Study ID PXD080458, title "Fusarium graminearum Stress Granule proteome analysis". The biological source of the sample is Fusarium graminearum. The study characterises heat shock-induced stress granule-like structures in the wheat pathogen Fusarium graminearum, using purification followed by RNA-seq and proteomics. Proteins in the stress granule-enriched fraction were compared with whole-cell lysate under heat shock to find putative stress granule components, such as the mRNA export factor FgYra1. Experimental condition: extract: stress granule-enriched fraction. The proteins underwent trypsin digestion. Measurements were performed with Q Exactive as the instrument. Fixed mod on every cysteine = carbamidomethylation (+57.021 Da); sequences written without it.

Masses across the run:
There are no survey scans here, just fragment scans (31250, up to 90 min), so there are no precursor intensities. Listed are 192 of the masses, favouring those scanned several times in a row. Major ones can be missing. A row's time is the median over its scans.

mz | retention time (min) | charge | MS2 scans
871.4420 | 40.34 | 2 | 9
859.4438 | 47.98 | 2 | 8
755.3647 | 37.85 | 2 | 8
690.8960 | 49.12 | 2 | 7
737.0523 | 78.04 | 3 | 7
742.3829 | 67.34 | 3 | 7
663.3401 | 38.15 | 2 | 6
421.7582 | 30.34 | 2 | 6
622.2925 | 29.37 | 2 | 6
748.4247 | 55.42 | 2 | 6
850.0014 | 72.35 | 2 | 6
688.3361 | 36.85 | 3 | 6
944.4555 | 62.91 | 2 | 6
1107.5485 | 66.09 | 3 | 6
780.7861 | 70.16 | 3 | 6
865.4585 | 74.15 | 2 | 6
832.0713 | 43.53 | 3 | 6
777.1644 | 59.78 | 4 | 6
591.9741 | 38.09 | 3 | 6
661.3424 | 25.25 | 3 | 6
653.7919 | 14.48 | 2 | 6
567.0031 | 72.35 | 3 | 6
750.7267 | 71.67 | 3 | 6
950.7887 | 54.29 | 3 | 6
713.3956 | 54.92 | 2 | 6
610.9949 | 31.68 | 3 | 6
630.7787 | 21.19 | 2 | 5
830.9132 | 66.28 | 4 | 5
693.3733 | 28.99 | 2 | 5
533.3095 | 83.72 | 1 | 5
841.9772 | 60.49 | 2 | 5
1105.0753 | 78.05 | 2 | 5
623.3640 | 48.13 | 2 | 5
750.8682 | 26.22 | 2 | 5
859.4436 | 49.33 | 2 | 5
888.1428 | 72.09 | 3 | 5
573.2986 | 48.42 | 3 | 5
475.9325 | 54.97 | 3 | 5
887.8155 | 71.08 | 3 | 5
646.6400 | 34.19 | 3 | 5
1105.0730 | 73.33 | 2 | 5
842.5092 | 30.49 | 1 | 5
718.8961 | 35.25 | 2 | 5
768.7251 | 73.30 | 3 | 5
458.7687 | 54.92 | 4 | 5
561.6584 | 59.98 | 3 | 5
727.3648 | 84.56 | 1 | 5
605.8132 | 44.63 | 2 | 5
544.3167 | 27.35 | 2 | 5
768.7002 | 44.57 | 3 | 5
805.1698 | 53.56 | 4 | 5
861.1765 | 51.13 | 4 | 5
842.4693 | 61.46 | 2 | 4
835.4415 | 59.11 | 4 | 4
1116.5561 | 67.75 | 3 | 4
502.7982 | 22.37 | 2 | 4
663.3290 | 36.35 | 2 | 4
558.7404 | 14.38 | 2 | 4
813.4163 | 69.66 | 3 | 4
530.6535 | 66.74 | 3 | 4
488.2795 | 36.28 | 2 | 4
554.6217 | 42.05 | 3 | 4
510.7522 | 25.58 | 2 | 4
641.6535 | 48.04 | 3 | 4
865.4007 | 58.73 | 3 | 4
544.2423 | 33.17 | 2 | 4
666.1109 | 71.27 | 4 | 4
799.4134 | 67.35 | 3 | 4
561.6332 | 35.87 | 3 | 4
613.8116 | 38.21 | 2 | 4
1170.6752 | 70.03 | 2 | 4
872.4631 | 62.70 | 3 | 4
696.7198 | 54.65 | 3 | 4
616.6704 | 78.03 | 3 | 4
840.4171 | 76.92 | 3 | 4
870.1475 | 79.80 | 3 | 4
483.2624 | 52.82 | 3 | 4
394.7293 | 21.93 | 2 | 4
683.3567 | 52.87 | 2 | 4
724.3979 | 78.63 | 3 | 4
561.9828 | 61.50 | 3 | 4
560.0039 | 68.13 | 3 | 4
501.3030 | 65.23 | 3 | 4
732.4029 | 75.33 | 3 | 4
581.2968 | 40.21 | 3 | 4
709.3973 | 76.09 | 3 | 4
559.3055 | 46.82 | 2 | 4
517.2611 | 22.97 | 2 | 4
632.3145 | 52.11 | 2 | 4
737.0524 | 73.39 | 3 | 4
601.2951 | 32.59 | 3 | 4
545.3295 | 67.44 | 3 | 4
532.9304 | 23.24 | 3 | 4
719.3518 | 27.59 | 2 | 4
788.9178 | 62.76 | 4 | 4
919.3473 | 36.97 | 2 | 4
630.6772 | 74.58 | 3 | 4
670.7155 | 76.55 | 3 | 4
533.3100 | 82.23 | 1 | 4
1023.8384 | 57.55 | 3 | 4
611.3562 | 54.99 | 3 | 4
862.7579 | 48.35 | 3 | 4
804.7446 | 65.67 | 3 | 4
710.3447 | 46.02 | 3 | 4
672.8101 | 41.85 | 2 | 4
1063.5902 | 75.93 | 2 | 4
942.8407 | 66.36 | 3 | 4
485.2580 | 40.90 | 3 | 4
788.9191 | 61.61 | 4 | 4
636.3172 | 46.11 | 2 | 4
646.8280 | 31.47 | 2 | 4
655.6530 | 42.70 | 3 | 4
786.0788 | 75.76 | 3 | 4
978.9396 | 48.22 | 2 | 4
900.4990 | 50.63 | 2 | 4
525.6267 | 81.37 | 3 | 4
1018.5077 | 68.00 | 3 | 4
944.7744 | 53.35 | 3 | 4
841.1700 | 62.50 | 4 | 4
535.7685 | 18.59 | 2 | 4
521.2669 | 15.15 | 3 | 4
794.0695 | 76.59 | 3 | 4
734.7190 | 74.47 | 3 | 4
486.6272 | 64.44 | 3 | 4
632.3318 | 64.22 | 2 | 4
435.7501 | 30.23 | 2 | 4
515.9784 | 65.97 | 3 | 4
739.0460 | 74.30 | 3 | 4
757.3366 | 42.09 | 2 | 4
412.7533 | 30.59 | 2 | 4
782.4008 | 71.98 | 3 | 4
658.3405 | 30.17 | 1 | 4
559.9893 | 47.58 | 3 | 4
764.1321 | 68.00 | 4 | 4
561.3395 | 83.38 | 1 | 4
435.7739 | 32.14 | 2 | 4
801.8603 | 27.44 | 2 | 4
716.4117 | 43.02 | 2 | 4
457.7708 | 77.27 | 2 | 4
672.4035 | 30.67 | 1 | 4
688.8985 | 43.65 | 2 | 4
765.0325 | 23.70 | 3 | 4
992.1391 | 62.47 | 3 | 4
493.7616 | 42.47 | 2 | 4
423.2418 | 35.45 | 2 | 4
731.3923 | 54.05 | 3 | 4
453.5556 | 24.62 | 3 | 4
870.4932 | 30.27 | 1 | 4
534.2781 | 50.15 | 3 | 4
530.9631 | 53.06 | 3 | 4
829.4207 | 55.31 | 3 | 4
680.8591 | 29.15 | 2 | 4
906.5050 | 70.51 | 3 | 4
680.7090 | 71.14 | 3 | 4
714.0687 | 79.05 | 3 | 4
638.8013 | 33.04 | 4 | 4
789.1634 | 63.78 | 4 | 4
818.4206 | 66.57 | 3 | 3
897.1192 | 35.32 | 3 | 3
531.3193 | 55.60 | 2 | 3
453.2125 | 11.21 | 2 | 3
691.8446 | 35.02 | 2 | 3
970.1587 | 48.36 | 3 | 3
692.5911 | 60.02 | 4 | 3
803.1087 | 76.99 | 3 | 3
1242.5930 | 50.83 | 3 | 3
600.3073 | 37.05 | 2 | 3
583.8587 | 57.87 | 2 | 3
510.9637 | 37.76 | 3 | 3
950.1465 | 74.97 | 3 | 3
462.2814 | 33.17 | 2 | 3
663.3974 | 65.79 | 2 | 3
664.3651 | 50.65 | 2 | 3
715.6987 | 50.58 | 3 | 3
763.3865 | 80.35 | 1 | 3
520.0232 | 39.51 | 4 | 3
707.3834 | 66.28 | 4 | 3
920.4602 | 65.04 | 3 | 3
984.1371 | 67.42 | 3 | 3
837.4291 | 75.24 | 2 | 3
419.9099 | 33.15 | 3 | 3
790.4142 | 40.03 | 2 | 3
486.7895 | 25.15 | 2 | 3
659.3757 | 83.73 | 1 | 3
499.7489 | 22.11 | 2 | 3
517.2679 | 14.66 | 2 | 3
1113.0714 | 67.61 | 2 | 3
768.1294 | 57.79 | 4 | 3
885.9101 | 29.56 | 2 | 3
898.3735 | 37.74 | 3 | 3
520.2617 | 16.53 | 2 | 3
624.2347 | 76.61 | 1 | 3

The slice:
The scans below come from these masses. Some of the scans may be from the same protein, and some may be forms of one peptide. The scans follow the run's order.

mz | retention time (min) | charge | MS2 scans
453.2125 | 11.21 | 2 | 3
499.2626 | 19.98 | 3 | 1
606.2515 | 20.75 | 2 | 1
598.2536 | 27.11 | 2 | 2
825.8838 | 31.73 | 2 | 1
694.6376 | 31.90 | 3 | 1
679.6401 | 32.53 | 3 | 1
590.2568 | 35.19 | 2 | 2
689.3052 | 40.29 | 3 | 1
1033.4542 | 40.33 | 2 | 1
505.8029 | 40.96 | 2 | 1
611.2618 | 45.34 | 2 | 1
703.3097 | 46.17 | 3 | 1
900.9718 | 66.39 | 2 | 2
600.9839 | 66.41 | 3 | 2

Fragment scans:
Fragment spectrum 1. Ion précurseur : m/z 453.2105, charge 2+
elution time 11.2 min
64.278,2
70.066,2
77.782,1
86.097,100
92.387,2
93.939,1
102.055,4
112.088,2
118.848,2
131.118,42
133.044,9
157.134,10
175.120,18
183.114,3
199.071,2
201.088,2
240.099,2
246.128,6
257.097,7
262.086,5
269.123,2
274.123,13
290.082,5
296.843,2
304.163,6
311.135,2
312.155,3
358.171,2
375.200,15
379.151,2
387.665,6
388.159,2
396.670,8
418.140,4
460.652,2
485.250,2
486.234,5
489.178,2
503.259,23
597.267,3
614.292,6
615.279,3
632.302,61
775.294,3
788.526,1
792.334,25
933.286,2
First choice: LCEQAER
Probability: 0.99
From: 14-3-3 domain-containing protein (FUG_LOCUS257635, A0A4E9ECY4, Gibberella zeae)
Interpreted peaks: y1 175.120; y2 304.163; y3 375.200; y4 503.259; y5 632.302; y6 792.334; y6²⁺ 396.670; b2 274.123; y3-NH3 358.171; y4-H2O 485.250; y4-NH3 486.234; y5-H2O 614.292; y5-NH3 615.279; y6-H2O²⁺ 387.665; y6-NH3²⁺ 388.159; a2 246.128; int(AE) 201.088; int(CE-CO) 262.086; int(CE) 290.082; int(CEQ) 418.140; int(CEQA) 489.178; immonium L/I 86.097; immonium E 102.055; immonium R-NH3 112.088; immonium C(cam) 133.044

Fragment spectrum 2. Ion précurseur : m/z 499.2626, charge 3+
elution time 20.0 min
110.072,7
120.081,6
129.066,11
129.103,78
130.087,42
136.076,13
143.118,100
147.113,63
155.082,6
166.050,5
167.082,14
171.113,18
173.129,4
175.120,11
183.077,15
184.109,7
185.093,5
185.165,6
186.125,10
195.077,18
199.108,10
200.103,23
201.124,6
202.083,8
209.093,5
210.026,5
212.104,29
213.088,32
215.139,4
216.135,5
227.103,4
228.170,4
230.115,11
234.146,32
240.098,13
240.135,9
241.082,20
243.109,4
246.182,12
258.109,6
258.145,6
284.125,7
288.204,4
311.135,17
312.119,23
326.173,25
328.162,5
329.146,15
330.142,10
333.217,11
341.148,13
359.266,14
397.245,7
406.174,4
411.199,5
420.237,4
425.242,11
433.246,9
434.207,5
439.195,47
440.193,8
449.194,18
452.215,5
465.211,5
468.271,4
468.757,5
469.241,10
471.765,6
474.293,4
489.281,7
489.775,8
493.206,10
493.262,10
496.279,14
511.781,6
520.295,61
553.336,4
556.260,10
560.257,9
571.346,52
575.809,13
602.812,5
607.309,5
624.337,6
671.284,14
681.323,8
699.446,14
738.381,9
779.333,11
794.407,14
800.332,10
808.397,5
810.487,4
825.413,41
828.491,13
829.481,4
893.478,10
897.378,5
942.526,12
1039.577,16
First choice: QEAQPNEKPDLVK
Probability: 0.99
From: Uncharacterized protein (FUG_LOCUS431764, A0A2H3FDX7, Gibberella zeae)
Interpreted peaks: y1 147.113; y2 246.182; y3 359.266; y4 474.293; y5 571.346; y6 699.446; y7 828.491; y8 942.526; y8²⁺ 471.765; y9 1039.577; y9²⁺ 520.295; b2 258.109; b3 329.146; y1-H2O 129.103; y1-NH3 130.087; y2-H2O 228.170; y5-H2O 553.336; y9-NH3²⁺ 511.781; y10-NH3²⁺ 575.809; b2-H2O 240.098; b2-NH3 241.082; b3-H2O 311.135; b3-NH3 312.119; b4-H2O 439.195; b7-H2O 779.333; b10-H2O²⁺ 560.257; a2 230.115; prec-H2O³⁺ 493.262; int(PDL) 326.173; int(PNE) 341.148; int(AQPN) 411.199; int(PDLV) 425.242; int(PNEK) 469.241; int(PNEKPD) 681.323

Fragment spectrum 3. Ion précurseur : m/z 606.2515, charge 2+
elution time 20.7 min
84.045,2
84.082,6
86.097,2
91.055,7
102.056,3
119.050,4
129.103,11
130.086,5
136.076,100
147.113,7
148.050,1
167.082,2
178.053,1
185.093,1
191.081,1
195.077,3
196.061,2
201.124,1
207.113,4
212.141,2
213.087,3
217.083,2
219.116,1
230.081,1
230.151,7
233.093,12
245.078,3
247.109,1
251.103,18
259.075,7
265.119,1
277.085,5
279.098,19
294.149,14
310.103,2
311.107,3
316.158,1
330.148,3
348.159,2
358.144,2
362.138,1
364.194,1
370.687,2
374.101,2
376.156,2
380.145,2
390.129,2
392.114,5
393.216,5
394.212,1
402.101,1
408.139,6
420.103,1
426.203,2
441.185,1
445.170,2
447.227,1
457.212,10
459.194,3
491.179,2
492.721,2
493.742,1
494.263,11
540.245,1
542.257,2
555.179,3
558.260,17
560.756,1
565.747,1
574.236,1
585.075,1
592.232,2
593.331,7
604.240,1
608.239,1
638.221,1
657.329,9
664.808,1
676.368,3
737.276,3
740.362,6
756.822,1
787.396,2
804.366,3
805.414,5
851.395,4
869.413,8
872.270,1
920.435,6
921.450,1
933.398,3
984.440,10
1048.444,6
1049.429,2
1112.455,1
First choice: YDEM[Oxidation]VTYM[Oxidation]K
Probability: 0.99
From: 14-3-3 domain-containing protein (FUG_LOCUS257635, A0A4E9ECY4, Gibberella zeae)
Interpreted peaks: y1 147.113; y2 294.149; y3 457.212; y4 558.260; y5 657.329; y6 804.366; y8 1048.444; b2 279.098; b3 408.139; b4 555.179; y1-H2O 129.103; y1-NH3 130.086; y2-CH4SO 230.151; y3-CH4SO 393.216; y4-CH4SO 494.263; y4-H2O 540.245; y5-CH4SO 593.331; y6-CH4SO 740.362; y7-CH4SO 869.413; y8-CH4SO 984.440; b3-H2O 390.129; b4-CH4SO 491.179; b6-H2O 737.276; a2 251.103; a3 380.145; int(VT) 201.124; int(DE-CO) 217.083; int(DE) 245.078; int(TY-H2O) 247.109; int(EM[Oxidation]-H2O) 259.075; int(TY) 265.119; int(EM[Oxidation]) 277.085; int(YM[Oxidation]) 311.107; int(M[Oxidation]VT-H2O) 330.148; int(M[Oxidation]VT) 348.159; int(EM[Oxidation]V-H2O) 358.144; int(DEM[Oxidation]-H2O) 374.101; int(EM[Oxidation]V) 376.156; int(DEM[Oxidation]) 392.114; immonium E-H2O 84.045; immonium K-NH3 84.082; immonium E 102.056; immonium Y 136.076

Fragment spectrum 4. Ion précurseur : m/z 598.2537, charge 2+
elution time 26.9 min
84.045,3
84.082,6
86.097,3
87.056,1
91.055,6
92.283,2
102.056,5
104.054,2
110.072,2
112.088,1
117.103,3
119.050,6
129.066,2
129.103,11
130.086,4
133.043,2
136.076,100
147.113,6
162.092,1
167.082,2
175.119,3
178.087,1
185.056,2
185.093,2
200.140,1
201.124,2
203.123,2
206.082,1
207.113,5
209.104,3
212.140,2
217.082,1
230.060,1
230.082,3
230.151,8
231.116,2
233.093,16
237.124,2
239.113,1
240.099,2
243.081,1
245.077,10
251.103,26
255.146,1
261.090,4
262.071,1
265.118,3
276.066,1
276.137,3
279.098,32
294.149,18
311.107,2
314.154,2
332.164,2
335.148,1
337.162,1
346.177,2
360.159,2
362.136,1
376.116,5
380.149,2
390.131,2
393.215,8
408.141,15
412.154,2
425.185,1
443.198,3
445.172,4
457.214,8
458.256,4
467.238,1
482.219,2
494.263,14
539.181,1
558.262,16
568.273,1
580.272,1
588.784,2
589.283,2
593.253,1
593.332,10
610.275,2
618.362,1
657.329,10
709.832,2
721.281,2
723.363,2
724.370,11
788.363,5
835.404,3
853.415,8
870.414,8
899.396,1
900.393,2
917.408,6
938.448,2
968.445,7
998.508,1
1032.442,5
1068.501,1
Against scan 3, this peptide measures about 16.00 Da lighter. The peaks in common include that scan's b2, b3, y1, y2, y3, y4 and y5. Moved by the same mass: that scan's b4 to 539.181, y6 to 788.363, y8 to 1032.442.
First choice: YDEMVTYM[Oxidation]K
Probability: 0.99
From: 14-3-3 domain-containing protein (FUG_LOCUS257635, A0A4E9ECY4, Gibberella zeae)
Interpreted peaks: y1 147.113; y2 294.149; y3 457.214; y4 558.262; y5 657.329; y6 788.363; y7 917.408; y8 1032.442; b2 279.098; b3 408.141; b4 539.181; y1-H2O 129.103; y1-NH3 130.086; y2-CH4SO 230.151; y2-H2O 276.137; y3-CH4SO 393.215; y4-CH4SO 494.263; y5-CH4SO 593.332; y6-CH4SO 724.370; y7-CH4SO 853.415; y7-H2O 899.396; y7-NH3 900.393; y8-CH4SO 968.445; b2-H2O 261.090; b3-H2O 390.131; b6-H2O 721.281; a2 251.103; a3 380.149; int(VT) 201.124; int(MV-CO) 203.123; int(DE-CO) 217.082; int(MV) 231.116; int(TY-CO) 237.124; int(DE) 245.077; int(TY) 265.118; int(YM[Oxidation]) 311.107; int(MVT-H2O) 314.154; int(MVT) 332.164; int(EMV) 360.159; int(DEM) 376.116; int(TYM[Oxidation]) 412.154; immonium E-H2O 84.045; immonium K-NH3 84.082; immonium E 102.056; immonium M 104.054; immonium Y 136.076

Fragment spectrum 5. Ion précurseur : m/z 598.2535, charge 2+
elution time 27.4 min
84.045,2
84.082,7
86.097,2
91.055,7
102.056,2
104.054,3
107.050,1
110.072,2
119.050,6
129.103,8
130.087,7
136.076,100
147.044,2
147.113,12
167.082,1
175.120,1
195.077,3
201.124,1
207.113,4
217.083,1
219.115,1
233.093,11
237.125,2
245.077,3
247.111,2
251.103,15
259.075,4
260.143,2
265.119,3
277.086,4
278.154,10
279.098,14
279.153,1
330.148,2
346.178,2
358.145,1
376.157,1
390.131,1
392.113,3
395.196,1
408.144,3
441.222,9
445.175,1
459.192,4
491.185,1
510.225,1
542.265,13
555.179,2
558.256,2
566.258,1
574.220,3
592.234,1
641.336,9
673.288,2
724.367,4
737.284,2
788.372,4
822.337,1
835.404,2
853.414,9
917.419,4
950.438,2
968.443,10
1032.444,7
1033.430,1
The same precursor as scan 4. A modification may sit on another residue here, which would move the fragments between the two sites. Recurring here: scan 4's b2, b3, y1, y6, y7 and y8.
First choice: YDEM[Oxidation]VTYMK
Probability: 0.99
From: 14-3-3 domain-containing protein (FUG_LOCUS257635, A0A4E9ECY4, Gibberella zeae)
Interpreted peaks: y1 147.113; y2 278.154; y3 441.222; y4 542.265; y5 641.336; y6 788.372; y7 917.419; y8 1032.444; b2 279.098; b3 408.144; b4 555.179; y1-H2O 129.103; y1-NH3 130.087; y2-H2O 260.143; y7-CH4SO 853.414; y8-CH4SO 968.443; b3-H2O 390.131; b6-H2O 737.284; a2 251.103; prec-CH4SO²⁺ 566.258; int(VT) 201.124; int(DE-CO) 217.083; int(TY-CO) 237.125; int(DE) 245.077; int(M[Oxidation]V) 247.111; int(EM[Oxidation]-H2O) 259.075; int(TY) 265.119; int(EM[Oxidation]) 277.086; int(EM[Oxidation]V-H2O) 358.145; int(EM[Oxidation]V) 376.157; int(DEM[Oxidation]) 392.113; int(DEM[Oxidation]V) 491.185; immonium E-H2O 84.045; immonium K-NH3 84.082; immonium E 102.056; immonium M 104.054; immonium Y 136.076

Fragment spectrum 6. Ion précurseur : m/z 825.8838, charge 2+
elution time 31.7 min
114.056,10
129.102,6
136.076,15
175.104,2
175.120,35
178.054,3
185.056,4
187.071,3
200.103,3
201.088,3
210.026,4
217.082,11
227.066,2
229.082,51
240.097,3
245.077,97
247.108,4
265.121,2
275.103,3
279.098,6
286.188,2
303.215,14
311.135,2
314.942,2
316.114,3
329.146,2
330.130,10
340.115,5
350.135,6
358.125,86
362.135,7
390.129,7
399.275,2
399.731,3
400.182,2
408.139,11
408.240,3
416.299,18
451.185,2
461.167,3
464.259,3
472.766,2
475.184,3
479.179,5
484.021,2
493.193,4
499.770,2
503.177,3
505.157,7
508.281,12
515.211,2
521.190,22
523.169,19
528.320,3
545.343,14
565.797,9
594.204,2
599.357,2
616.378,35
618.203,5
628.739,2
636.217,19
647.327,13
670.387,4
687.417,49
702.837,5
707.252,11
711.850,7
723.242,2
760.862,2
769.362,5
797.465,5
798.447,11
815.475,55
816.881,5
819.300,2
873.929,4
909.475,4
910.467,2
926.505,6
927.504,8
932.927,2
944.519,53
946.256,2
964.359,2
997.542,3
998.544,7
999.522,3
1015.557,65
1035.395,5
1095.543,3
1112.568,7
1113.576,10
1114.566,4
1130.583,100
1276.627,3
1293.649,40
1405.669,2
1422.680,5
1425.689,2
First choice: [Acetyl]-ADEYDAEQAAELKR
Probability: 0.99
From: Uncharacterized protein (FUG_LOCUS431764, A0A2H3FDX7, Gibberella zeae)
Interpreted peaks: y1 175.120; y2 303.215; y3 416.299; y4 545.343; y5 616.378; y6 687.417; y7 815.475; y7²⁺ 408.240; y8 944.519; y8²⁺ 472.766; y9 1015.557; y9²⁺ 508.281; y10 1130.583; y10²⁺ 565.797; y11 1293.649; y11²⁺ 647.327; y12 1422.680; y12²⁺ 711.850; y13²⁺ 769.362; b1 114.056; b2 229.082; b3 358.125; b4 521.190; b5 636.217; b6 707.252; b8 964.359; b9 1035.395; y2-NH3 286.188; y3-NH3 399.275; y4-NH3 528.320; y5-NH3 599.357; y6-NH3 670.387; y7-H2O 797.465; y7-NH3 798.447; y7-NH3²⁺ 399.731; y8-H2O 926.505; y9-H2O 997.542; y9-NH3²⁺ 499.770; y10-H2O 1112.568; y11-NH3 1276.627; y12-NH3 1405.669; y12-H2O²⁺ 702.837; b3-H2O 340.115; b4-H2O 503.177; b5-H2O 618.203; a2 201.088; a3 330.130; a4 493.193; prec-H2O²⁺ 816.881; int(DA) 187.071; int(QA) 200.103; int(DE-CO) 217.082; int(DE-H2O) 227.066; int(DE) 245.077; int(YD) 279.098; int(AEQ-H2O) 311.135; int(DAE) 316.114; int(AEQ) 329.146; int(YDA) 350.135; int(DEY-H2O) 390.129; int(AEQA) 400.182; int(DEY) 408.139; int(EYDA) 479.179; int(DEYD) 523.169; immonium Y 136.076

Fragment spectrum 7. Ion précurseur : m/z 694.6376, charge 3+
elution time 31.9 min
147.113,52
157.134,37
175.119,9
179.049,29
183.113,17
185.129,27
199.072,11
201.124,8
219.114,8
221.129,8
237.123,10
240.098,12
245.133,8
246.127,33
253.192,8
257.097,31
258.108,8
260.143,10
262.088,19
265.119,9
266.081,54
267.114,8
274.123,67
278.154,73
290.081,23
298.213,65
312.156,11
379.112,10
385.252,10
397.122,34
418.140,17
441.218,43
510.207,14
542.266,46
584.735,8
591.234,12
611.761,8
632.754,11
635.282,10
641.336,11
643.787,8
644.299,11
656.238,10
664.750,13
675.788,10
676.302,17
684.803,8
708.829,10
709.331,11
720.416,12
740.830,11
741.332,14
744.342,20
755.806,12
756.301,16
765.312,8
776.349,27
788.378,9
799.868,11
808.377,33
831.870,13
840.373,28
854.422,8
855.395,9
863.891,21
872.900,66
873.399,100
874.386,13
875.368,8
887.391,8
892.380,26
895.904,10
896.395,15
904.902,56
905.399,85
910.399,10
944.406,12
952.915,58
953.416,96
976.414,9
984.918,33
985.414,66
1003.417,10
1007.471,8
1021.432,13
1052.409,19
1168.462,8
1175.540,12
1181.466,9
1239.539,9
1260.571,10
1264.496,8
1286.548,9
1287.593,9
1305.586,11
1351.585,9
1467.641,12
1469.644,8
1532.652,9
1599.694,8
Against scan 5, this peptide measures about 886.40 Da heavier. Shared peaks include that scan's y1, y2, y3, y4, y5 and y6.
First choice: LCEQAERYDEM[Oxidation]VTYMK
Probability: 0.99
From: 14-3-3 domain-containing protein (FUG_LOCUS257635, A0A4E9ECY4, Gibberella zeae)
Interpreted peaks: y1 147.113; y2 278.154; y3 441.218; y4 542.266; y5 641.336; y6 788.378; y10²⁺ 676.302; y11²⁺ 740.830; y12²⁺ 776.349; y13²⁺ 840.373; y14²⁺ 904.902; y15²⁺ 984.918; b2 274.123; y2-H2O 260.143; y11-CH4SO²⁺ 708.829; y13-CH4SO²⁺ 808.377; y13-NH3²⁺ 831.870; y14-CH4SO²⁺ 872.900; y14-H2O²⁺ 895.904; y14-NH3²⁺ 896.395; y15-CH4SO²⁺ 952.915; y15-NH3²⁺ 976.414; a2 246.127; int(CEQ) 418.140; y11-CH4SO²⁺+i 709.331; y11²⁺+i 741.332; y14-CH4SO²⁺+i 873.399; y14²⁺+i 905.399; y15-CH4SO²⁺+i 953.416; y15²⁺+i 985.414

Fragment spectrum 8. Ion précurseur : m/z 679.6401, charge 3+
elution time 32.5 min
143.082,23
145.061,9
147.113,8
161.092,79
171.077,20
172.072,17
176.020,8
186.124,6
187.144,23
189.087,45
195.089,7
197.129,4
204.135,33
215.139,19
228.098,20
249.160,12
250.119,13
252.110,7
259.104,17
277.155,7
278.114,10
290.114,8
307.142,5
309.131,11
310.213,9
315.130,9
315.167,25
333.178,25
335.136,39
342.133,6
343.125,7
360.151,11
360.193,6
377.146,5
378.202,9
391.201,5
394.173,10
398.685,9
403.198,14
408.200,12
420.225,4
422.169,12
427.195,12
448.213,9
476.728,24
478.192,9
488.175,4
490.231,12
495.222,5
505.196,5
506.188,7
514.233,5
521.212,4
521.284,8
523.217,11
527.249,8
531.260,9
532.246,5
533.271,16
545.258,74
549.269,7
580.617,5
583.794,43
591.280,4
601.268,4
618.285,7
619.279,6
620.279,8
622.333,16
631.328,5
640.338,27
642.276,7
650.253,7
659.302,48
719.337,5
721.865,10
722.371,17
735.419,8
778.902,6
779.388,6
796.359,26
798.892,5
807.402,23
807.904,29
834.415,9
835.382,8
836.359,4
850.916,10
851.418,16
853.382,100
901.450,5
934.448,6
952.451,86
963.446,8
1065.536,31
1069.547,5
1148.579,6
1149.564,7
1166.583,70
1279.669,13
First choice: unassigned

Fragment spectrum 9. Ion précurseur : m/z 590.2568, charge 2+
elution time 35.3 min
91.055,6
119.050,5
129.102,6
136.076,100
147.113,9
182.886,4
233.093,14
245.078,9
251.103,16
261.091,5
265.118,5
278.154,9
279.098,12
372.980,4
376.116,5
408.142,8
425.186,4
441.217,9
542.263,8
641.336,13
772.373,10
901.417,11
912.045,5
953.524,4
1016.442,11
Compared with scan 5, the neutral mass is about 15.99 Da lighter. The peaks in common include scan 5's b2, b3, y1, y2, y3, y4 and y5. Shifted by that mass: scan 5's y6 to 772.373, y7 to 901.417, y8 to 1016.442.
First choice: YDEMVTYMK
Probability: 0.99
From: 14-3-3 domain-containing protein (FUG_LOCUS257635, A0A4E9ECY4, Gibberella zeae)
Interpreted peaks: y1 147.113; y2 278.154; y3 441.217; y4 542.263; y5 641.336; y6 772.373; y7 901.417; y8 1016.442; b2 279.098; b3 408.142; y1-H2O 129.102; a2 251.103; int(DE) 245.078; int(EM) 261.091; int(TY) 265.118; int(DEM) 376.116; immonium Y 136.076

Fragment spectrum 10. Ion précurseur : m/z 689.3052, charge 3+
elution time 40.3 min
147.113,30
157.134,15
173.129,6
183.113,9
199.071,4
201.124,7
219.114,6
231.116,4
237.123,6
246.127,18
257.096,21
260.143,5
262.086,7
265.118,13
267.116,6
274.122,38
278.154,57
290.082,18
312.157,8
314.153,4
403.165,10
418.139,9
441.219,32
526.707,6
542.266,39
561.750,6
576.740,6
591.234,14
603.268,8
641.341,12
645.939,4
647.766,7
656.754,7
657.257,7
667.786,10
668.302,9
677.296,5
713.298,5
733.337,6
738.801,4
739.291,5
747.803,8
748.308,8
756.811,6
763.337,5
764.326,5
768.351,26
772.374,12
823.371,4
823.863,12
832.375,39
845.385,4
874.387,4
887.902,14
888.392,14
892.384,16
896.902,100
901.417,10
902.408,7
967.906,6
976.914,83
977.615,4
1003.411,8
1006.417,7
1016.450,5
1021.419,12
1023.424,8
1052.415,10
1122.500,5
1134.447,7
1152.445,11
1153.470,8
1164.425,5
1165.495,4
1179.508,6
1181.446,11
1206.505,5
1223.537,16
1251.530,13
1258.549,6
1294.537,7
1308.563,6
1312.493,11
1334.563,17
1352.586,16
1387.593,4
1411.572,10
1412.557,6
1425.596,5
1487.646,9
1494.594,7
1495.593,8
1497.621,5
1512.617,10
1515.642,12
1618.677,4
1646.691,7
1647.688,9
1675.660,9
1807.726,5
Relative to scan 7, this peptide measures about 16.00 Da lighter. Shared peaks include scan 7's b2, y1, y2, y3 and y4. Shifted by that mass, divided by the ion's charge: scan 7's y6 to 772.374, y10²⁺ to 668.302, y12²⁺ to 768.351, y13²⁺ to 832.375, y14²⁺ to 896.902.
First choice: LCEQAERYDEMVTYMK
Probability: 0.99
From: 14-3-3 domain-containing protein (FUG_LOCUS257635, A0A4E9ECY4, Gibberella zeae)
Interpreted peaks: y1 147.113; y2 278.154; y3 441.219; y4 542.266; y6 772.374; y7 901.417; y8 1016.450; y9 1179.508; y10²⁺ 668.302; y12²⁺ 768.351; y13²⁺ 832.375; y14²⁺ 896.902; y15²⁺ 976.914; b2 274.122; b3 403.165; b9 1165.495; b10 1294.537; b11²⁺ 713.298; y2-H2O 260.143; y13-H2O²⁺ 823.371; y13-NH3²⁺ 823.863; y14-H2O²⁺ 887.902; y14-NH3²⁺ 888.392; y15-H2O²⁺ 967.906; a2 246.127; int(VT-CO) 173.129; int(VT-H2O) 183.113; int(VT) 201.124; int(MV) 231.116; int(TY-CO) 237.123; int(CE-CO) 262.086; int(TY) 265.118; int(CE) 290.082; int(CEQ) 418.139

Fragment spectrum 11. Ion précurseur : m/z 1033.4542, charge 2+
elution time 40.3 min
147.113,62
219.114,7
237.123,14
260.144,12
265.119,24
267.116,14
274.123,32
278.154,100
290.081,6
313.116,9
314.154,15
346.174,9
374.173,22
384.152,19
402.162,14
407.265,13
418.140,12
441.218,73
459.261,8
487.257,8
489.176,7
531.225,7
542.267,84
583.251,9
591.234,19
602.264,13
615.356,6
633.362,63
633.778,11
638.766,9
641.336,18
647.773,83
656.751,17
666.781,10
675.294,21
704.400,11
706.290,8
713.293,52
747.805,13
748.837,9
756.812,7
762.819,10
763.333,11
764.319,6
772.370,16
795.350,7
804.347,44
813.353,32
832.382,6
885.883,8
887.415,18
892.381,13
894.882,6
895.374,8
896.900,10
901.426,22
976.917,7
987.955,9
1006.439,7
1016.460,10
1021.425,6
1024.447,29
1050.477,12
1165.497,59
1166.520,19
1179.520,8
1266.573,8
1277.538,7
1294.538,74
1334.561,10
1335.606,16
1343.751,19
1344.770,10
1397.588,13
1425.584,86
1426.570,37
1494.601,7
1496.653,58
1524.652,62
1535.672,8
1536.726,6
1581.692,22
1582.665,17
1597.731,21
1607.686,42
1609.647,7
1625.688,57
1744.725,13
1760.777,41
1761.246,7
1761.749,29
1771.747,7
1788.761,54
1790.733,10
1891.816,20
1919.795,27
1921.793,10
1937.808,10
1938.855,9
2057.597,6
The same neutral mass as scan 10, in a different charge state and at about the same time. Shared peaks include scan 10's y3, y4, y6, y7, y9, y13²⁺, y14²⁺ and y15²⁺.
First choice: LCEQAERYDEMVTYMK
Probability: 0.99
From: 14-3-3 domain-containing protein (FUG_LOCUS257635, A0A4E9ECY4, Gibberella zeae)
Interpreted peaks: y1 147.113; y2 278.154; y3 441.218; y4 542.267; y5 641.336; y6 772.370; y7 901.426; y9 1179.520; y10 1335.606; y12 1535.672; y13²⁺ 832.382; y14²⁺ 896.900; y15²⁺ 976.917; b2 274.123; b4 531.225; b5 602.264; b7 887.415; b8 1050.477; b9 1165.497; b9²⁺ 583.251; b10 1294.538; b10²⁺ 647.773; b11 1425.584; b11²⁺ 713.293; b12 1524.652; b12²⁺ 762.819; b13 1625.688; b13²⁺ 813.353; b14 1788.761; b14²⁺ 894.882; b15 1919.795; y2-H2O 260.144; b10-H2O²⁺ 638.766; b13-H2O 1607.686; b13-H2O²⁺ 804.347; b14-NH3 1771.747; b14-H2O²⁺ 885.883; a11 1397.588; a12 1496.653; a14 1760.777; a15 1891.816; prec-H2O²⁺ 1024.447; int(TY-CO) 237.123; int(TY) 265.119; int(CE) 290.081; int(CEQ) 418.140; int(CEQA) 489.176

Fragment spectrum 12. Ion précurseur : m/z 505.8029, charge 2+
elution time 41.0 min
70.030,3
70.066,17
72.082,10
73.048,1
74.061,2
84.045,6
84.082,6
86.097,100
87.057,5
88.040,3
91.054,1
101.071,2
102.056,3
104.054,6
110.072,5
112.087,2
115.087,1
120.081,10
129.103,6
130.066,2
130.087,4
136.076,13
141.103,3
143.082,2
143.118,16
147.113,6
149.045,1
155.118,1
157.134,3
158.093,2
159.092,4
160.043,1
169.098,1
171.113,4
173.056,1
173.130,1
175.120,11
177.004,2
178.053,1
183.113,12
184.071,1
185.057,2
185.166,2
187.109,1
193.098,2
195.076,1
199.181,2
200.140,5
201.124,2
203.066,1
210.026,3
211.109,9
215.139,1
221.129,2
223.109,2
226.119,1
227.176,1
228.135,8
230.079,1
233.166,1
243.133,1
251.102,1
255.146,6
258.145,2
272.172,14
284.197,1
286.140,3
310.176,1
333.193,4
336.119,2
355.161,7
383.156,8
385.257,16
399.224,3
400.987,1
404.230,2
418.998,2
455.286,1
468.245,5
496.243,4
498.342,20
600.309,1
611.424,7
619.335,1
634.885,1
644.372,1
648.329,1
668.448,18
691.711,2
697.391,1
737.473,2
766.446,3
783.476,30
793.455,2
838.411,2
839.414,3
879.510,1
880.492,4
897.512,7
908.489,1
First choice: GDQVIILPR
Probability: 0.90
From: Phenylacetyl-CoA ligase (FUG_LOCUS18671, A0A2H3H1W6, Gibberella zeae)
Interpreted peaks: y1 175.120; y2 272.172; y3 385.257; y4 498.342; y5 611.424; b2 173.056; y1-NH3 158.093; y2-NH3 255.146; b4-NH3 383.156; b5-NH3 496.243; int(II-CO) 199.181; int(QV-CO) 200.140; int(II) 227.176; int(QV) 228.135; immonium P 70.066; immonium V 72.082; immonium Q-NH3 84.045; immonium L/I 86.097; immonium D 88.040; immonium Q 101.071; immonium R-NH3 112.087

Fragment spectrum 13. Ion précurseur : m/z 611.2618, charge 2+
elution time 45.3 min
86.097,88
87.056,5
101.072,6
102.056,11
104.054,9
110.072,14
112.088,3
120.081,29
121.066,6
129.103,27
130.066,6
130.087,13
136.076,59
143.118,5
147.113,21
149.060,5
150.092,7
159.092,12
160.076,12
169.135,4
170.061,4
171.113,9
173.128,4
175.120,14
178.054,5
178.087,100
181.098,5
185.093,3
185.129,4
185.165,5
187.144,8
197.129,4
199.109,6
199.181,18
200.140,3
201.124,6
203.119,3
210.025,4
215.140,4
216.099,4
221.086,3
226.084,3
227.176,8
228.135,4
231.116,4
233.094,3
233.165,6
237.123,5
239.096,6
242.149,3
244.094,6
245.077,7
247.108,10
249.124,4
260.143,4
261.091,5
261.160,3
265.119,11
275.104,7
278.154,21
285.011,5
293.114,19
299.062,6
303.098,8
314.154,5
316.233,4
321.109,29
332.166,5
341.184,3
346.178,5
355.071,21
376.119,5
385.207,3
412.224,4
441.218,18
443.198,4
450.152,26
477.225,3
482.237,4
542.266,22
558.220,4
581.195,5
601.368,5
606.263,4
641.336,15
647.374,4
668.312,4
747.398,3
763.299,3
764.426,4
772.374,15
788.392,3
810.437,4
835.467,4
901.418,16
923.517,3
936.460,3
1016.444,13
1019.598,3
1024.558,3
Compared with scan 9, the neutral mass is about 42.01 Da heavier. Shared peaks include scan 9's y1, y2, y3, y4, y5, y6, y7 and y8. Shifted by that mass: scan 9's b2 to 321.109, b3 to 450.152.
First choice: [Acetyl]-YDEMVTYMK
Probability: 0.85
Other contenders: anything else, probability 0.15
From: 14-3-3 domain-containing protein (FUG_LOCUS257635, A0A4E9ECY4, Gibberella zeae)
Interpreted peaks: y1 147.113; y2 278.154; y3 441.218; y4 542.266; y5 641.336; y6 772.374; y7 901.418; y8 1016.444; b2 321.109; b3 450.152; b4 581.195; y1-H2O 129.103; y1-NH3 130.087; y2-H2O 260.143; b2-H2O 303.098; b6-H2O 763.299; a1 178.087; a2 293.114; int(VT-CO) 173.128; int(VT) 201.124; int(MV) 231.116; int(EM-CO) 233.094; int(TY-CO) 237.123; int(DE) 245.077; int(TY-H2O) 247.108; int(EM) 261.091; int(TY) 265.119; int(MVT-H2O) 314.154; int(MVT) 332.166; int(DEM) 376.119; immonium E 102.056; immonium M 104.054; immonium Y 136.076

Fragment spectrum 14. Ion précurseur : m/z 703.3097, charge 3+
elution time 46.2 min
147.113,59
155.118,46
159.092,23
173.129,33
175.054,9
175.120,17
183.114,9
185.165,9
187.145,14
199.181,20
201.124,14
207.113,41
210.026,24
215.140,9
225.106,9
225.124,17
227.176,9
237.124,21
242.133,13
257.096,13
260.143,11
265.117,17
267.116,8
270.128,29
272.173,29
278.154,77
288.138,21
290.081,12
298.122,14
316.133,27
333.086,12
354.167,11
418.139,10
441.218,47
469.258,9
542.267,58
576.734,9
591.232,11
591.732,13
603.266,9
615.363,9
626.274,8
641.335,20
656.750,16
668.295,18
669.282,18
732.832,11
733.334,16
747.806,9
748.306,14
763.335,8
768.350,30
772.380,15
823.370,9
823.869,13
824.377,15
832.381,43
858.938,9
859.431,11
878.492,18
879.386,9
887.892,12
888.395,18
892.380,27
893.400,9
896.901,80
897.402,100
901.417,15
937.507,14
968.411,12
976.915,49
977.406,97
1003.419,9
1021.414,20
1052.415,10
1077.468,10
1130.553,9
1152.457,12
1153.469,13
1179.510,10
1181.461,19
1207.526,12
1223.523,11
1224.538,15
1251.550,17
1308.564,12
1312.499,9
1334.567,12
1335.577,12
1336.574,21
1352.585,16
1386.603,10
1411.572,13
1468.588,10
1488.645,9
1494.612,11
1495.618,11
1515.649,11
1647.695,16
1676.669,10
Against scan 11, this peptide measures about 42.01 Da heavier. Recurring here: that scan's y4, y5, y6, y7, y9, y13²⁺, y14²⁺ and y15²⁺. Moved by the same mass: scan 11's b2 to 316.133.
First choice: [Acetyl]-LCEQAERYDEMVTYMK
Probability: 0.80
Other contenders: anything else, probability 0.20
From: 14-3-3 domain-containing protein (FUG_LOCUS257635, A0A4E9ECY4, Gibberella zeae), if the peptide is right
Interpreted peaks: y1 147.113; y2 278.154; y3 441.218; y4 542.267; y5 641.335; y6 772.380; y7 901.417; y9 1179.510; y11²⁺ 732.832; y12²⁺ 768.350; y13²⁺ 832.381; y14²⁺ 896.901; y15²⁺ 976.915; b2 316.133; y2-H2O 260.143; y13-H2O²⁺ 823.370; y13-NH3²⁺ 823.869; y14-H2O²⁺ 887.892; y14-NH3²⁺ 888.395; y15-NH3²⁺ 968.411; b2-H2O 298.122; a2 288.138; int(CEQ) 418.139; y11²⁺+i 733.334; y13-NH3²⁺+i 824.377; y14²⁺+i 897.402

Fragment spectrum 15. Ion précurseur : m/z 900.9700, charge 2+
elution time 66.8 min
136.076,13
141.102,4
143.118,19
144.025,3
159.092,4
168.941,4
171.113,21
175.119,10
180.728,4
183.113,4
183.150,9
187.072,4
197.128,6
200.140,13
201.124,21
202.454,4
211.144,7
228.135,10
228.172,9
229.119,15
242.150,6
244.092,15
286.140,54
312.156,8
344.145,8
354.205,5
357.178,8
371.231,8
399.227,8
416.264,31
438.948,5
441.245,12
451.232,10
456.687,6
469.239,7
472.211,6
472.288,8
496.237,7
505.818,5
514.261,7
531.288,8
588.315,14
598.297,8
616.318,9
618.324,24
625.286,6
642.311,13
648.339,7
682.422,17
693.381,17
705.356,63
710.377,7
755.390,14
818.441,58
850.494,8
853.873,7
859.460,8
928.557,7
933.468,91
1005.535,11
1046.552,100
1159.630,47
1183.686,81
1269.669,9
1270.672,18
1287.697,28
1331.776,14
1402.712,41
First choice: GIDLDQLLDLSSDQLR
Probability: 0.99
From: Uncharacterized protein (FUG_LOCUS431764, A0A2H3FDX7, Gibberella zeae)
Interpreted peaks: y1 175.119; y3 416.264; y4 531.288; y5 618.324; y6 705.356; y7 818.441; y8 933.468; y9 1046.552; y10 1159.630; y11 1287.697; y12 1402.712; b2 171.113; b3 286.140; b4 399.227; b5 514.261; b6 642.311; b7 755.390; b12 1270.672; y11-H2O 1269.669; b5-H2O 496.237; b6-NH3 625.286; a2 143.118; a4 371.231; int(LS-H2O) 183.113; int(LS) 201.124; int(ID) 229.119; int(QL) 242.150; int(DQ) 244.092; int(DLD) 344.145; int(LDQ) 357.178

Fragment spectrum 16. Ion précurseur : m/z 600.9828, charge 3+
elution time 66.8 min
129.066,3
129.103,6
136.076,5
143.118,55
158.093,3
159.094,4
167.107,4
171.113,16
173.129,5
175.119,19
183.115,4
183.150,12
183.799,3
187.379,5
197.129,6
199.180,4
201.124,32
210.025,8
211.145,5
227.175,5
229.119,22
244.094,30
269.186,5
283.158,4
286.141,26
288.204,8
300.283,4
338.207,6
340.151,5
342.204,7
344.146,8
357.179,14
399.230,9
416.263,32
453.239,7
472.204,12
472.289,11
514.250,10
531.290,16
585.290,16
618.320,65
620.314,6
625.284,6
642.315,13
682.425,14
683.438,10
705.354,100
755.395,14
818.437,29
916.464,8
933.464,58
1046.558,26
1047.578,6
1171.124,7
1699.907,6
The same neutral mass as scan 15, in a different charge state and at about the same time. Shared peaks include that scan's y1, y3, y4, y5, y6, y7, y8 and y9.
First choice: GIDLDQLLDLSSDQLR
Probability: 0.99
From: Uncharacterized protein (FUG_LOCUS431764, A0A2H3FDX7, Gibberella zeae)
Interpreted peaks: y1 175.119; y2 288.204; y3 416.263; y4 531.290; y5 618.320; y6 705.354; y7 818.437; y8 933.464; y9 1046.558; b2 171.113; b3 286.141; b4 399.230; b5 514.250; b6 642.315; b7 755.395; y1-NH3 158.093; b6-NH3 625.284; a2 143.118; int(LS-CO) 173.129; int(LL-CO) 199.180; int(LS) 201.124; int(LL) 227.175; int(ID) 229.119; int(DQ) 244.094; int(IDL) 342.204; int(DLD) 344.146; int(LDQ) 357.179; int(DLDQ) 472.204

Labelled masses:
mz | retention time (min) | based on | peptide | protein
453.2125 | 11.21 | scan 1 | LCEQAER | 14-3-3 domain-containing protein (A0A4E9ECY4)
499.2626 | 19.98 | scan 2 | QEAQPNEKPDLVK | Uncharacterized protein (A0A2H3FDX7)
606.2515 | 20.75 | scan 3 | YDEM[Oxidation]VTYM[Oxidation]K | 14-3-3 domain-containing protein (A0A4E9ECY4)
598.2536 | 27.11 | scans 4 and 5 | YDEMVTYM[Oxidation]K | 14-3-3 domain-containing protein (A0A4E9ECY4)
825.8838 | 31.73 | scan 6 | [Acetyl]-ADEYDAEQAAELKR | Uncharacterized protein (A0A2H3FDX7)
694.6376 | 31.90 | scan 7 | LCEQAERYDEM[Oxidation]VTYMK | 14-3-3 domain-containing protein (A0A4E9ECY4)
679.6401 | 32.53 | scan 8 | unlabelled | -
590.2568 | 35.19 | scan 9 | YDEMVTYMK | 14-3-3 domain-containing protein (A0A4E9ECY4)
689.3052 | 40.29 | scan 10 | LCEQAERYDEMVTYMK | 14-3-3 domain-containing protein (A0A4E9ECY4)
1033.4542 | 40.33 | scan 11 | LCEQAERYDEMVTYMK | 14-3-3 domain-containing protein (A0A4E9ECY4)
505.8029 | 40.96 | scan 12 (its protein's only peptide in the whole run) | GDQVIILPR | Phenylacetyl-CoA ligase (A0A2H3H1W6) (rests on one peptide)
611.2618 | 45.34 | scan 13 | [Acetyl]-YDEMVTYMK | 14-3-3 domain-containing protein (A0A4E9ECY4)
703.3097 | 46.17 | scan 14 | [Acetyl]-LCEQAERYDEMVTYMK (uncertain) | 14-3-3 domain-containing protein (A0A4E9ECY4), if the peptide is right
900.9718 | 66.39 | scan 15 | GIDLDQLLDLSSDQLR | Uncharacterized protein (A0A2H3FDX7)
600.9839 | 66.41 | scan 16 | GIDLDQLLDLSSDQLR | Uncharacterized protein (A0A2H3FDX7)

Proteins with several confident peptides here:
- Scans 1, 3, 4, 5, 7, 9, 10, 11 and 13: 3 peptides of 14-3-3 domain-containing protein (FUG_LOCUS257635, A0A4E9ECY4, Gibberella zeae). These scans cover residues 32-47 of its 291 residues. Scan 14 may belong here too.
- Scans 2, 6, 15 and 16: 3 peptides of Uncharacterized protein (FUG_LOCUS431764, A0A2H3FDX7, Gibberella zeae). These scans cover residues 2-15, 26-41 and 72-84 of its 152 residues.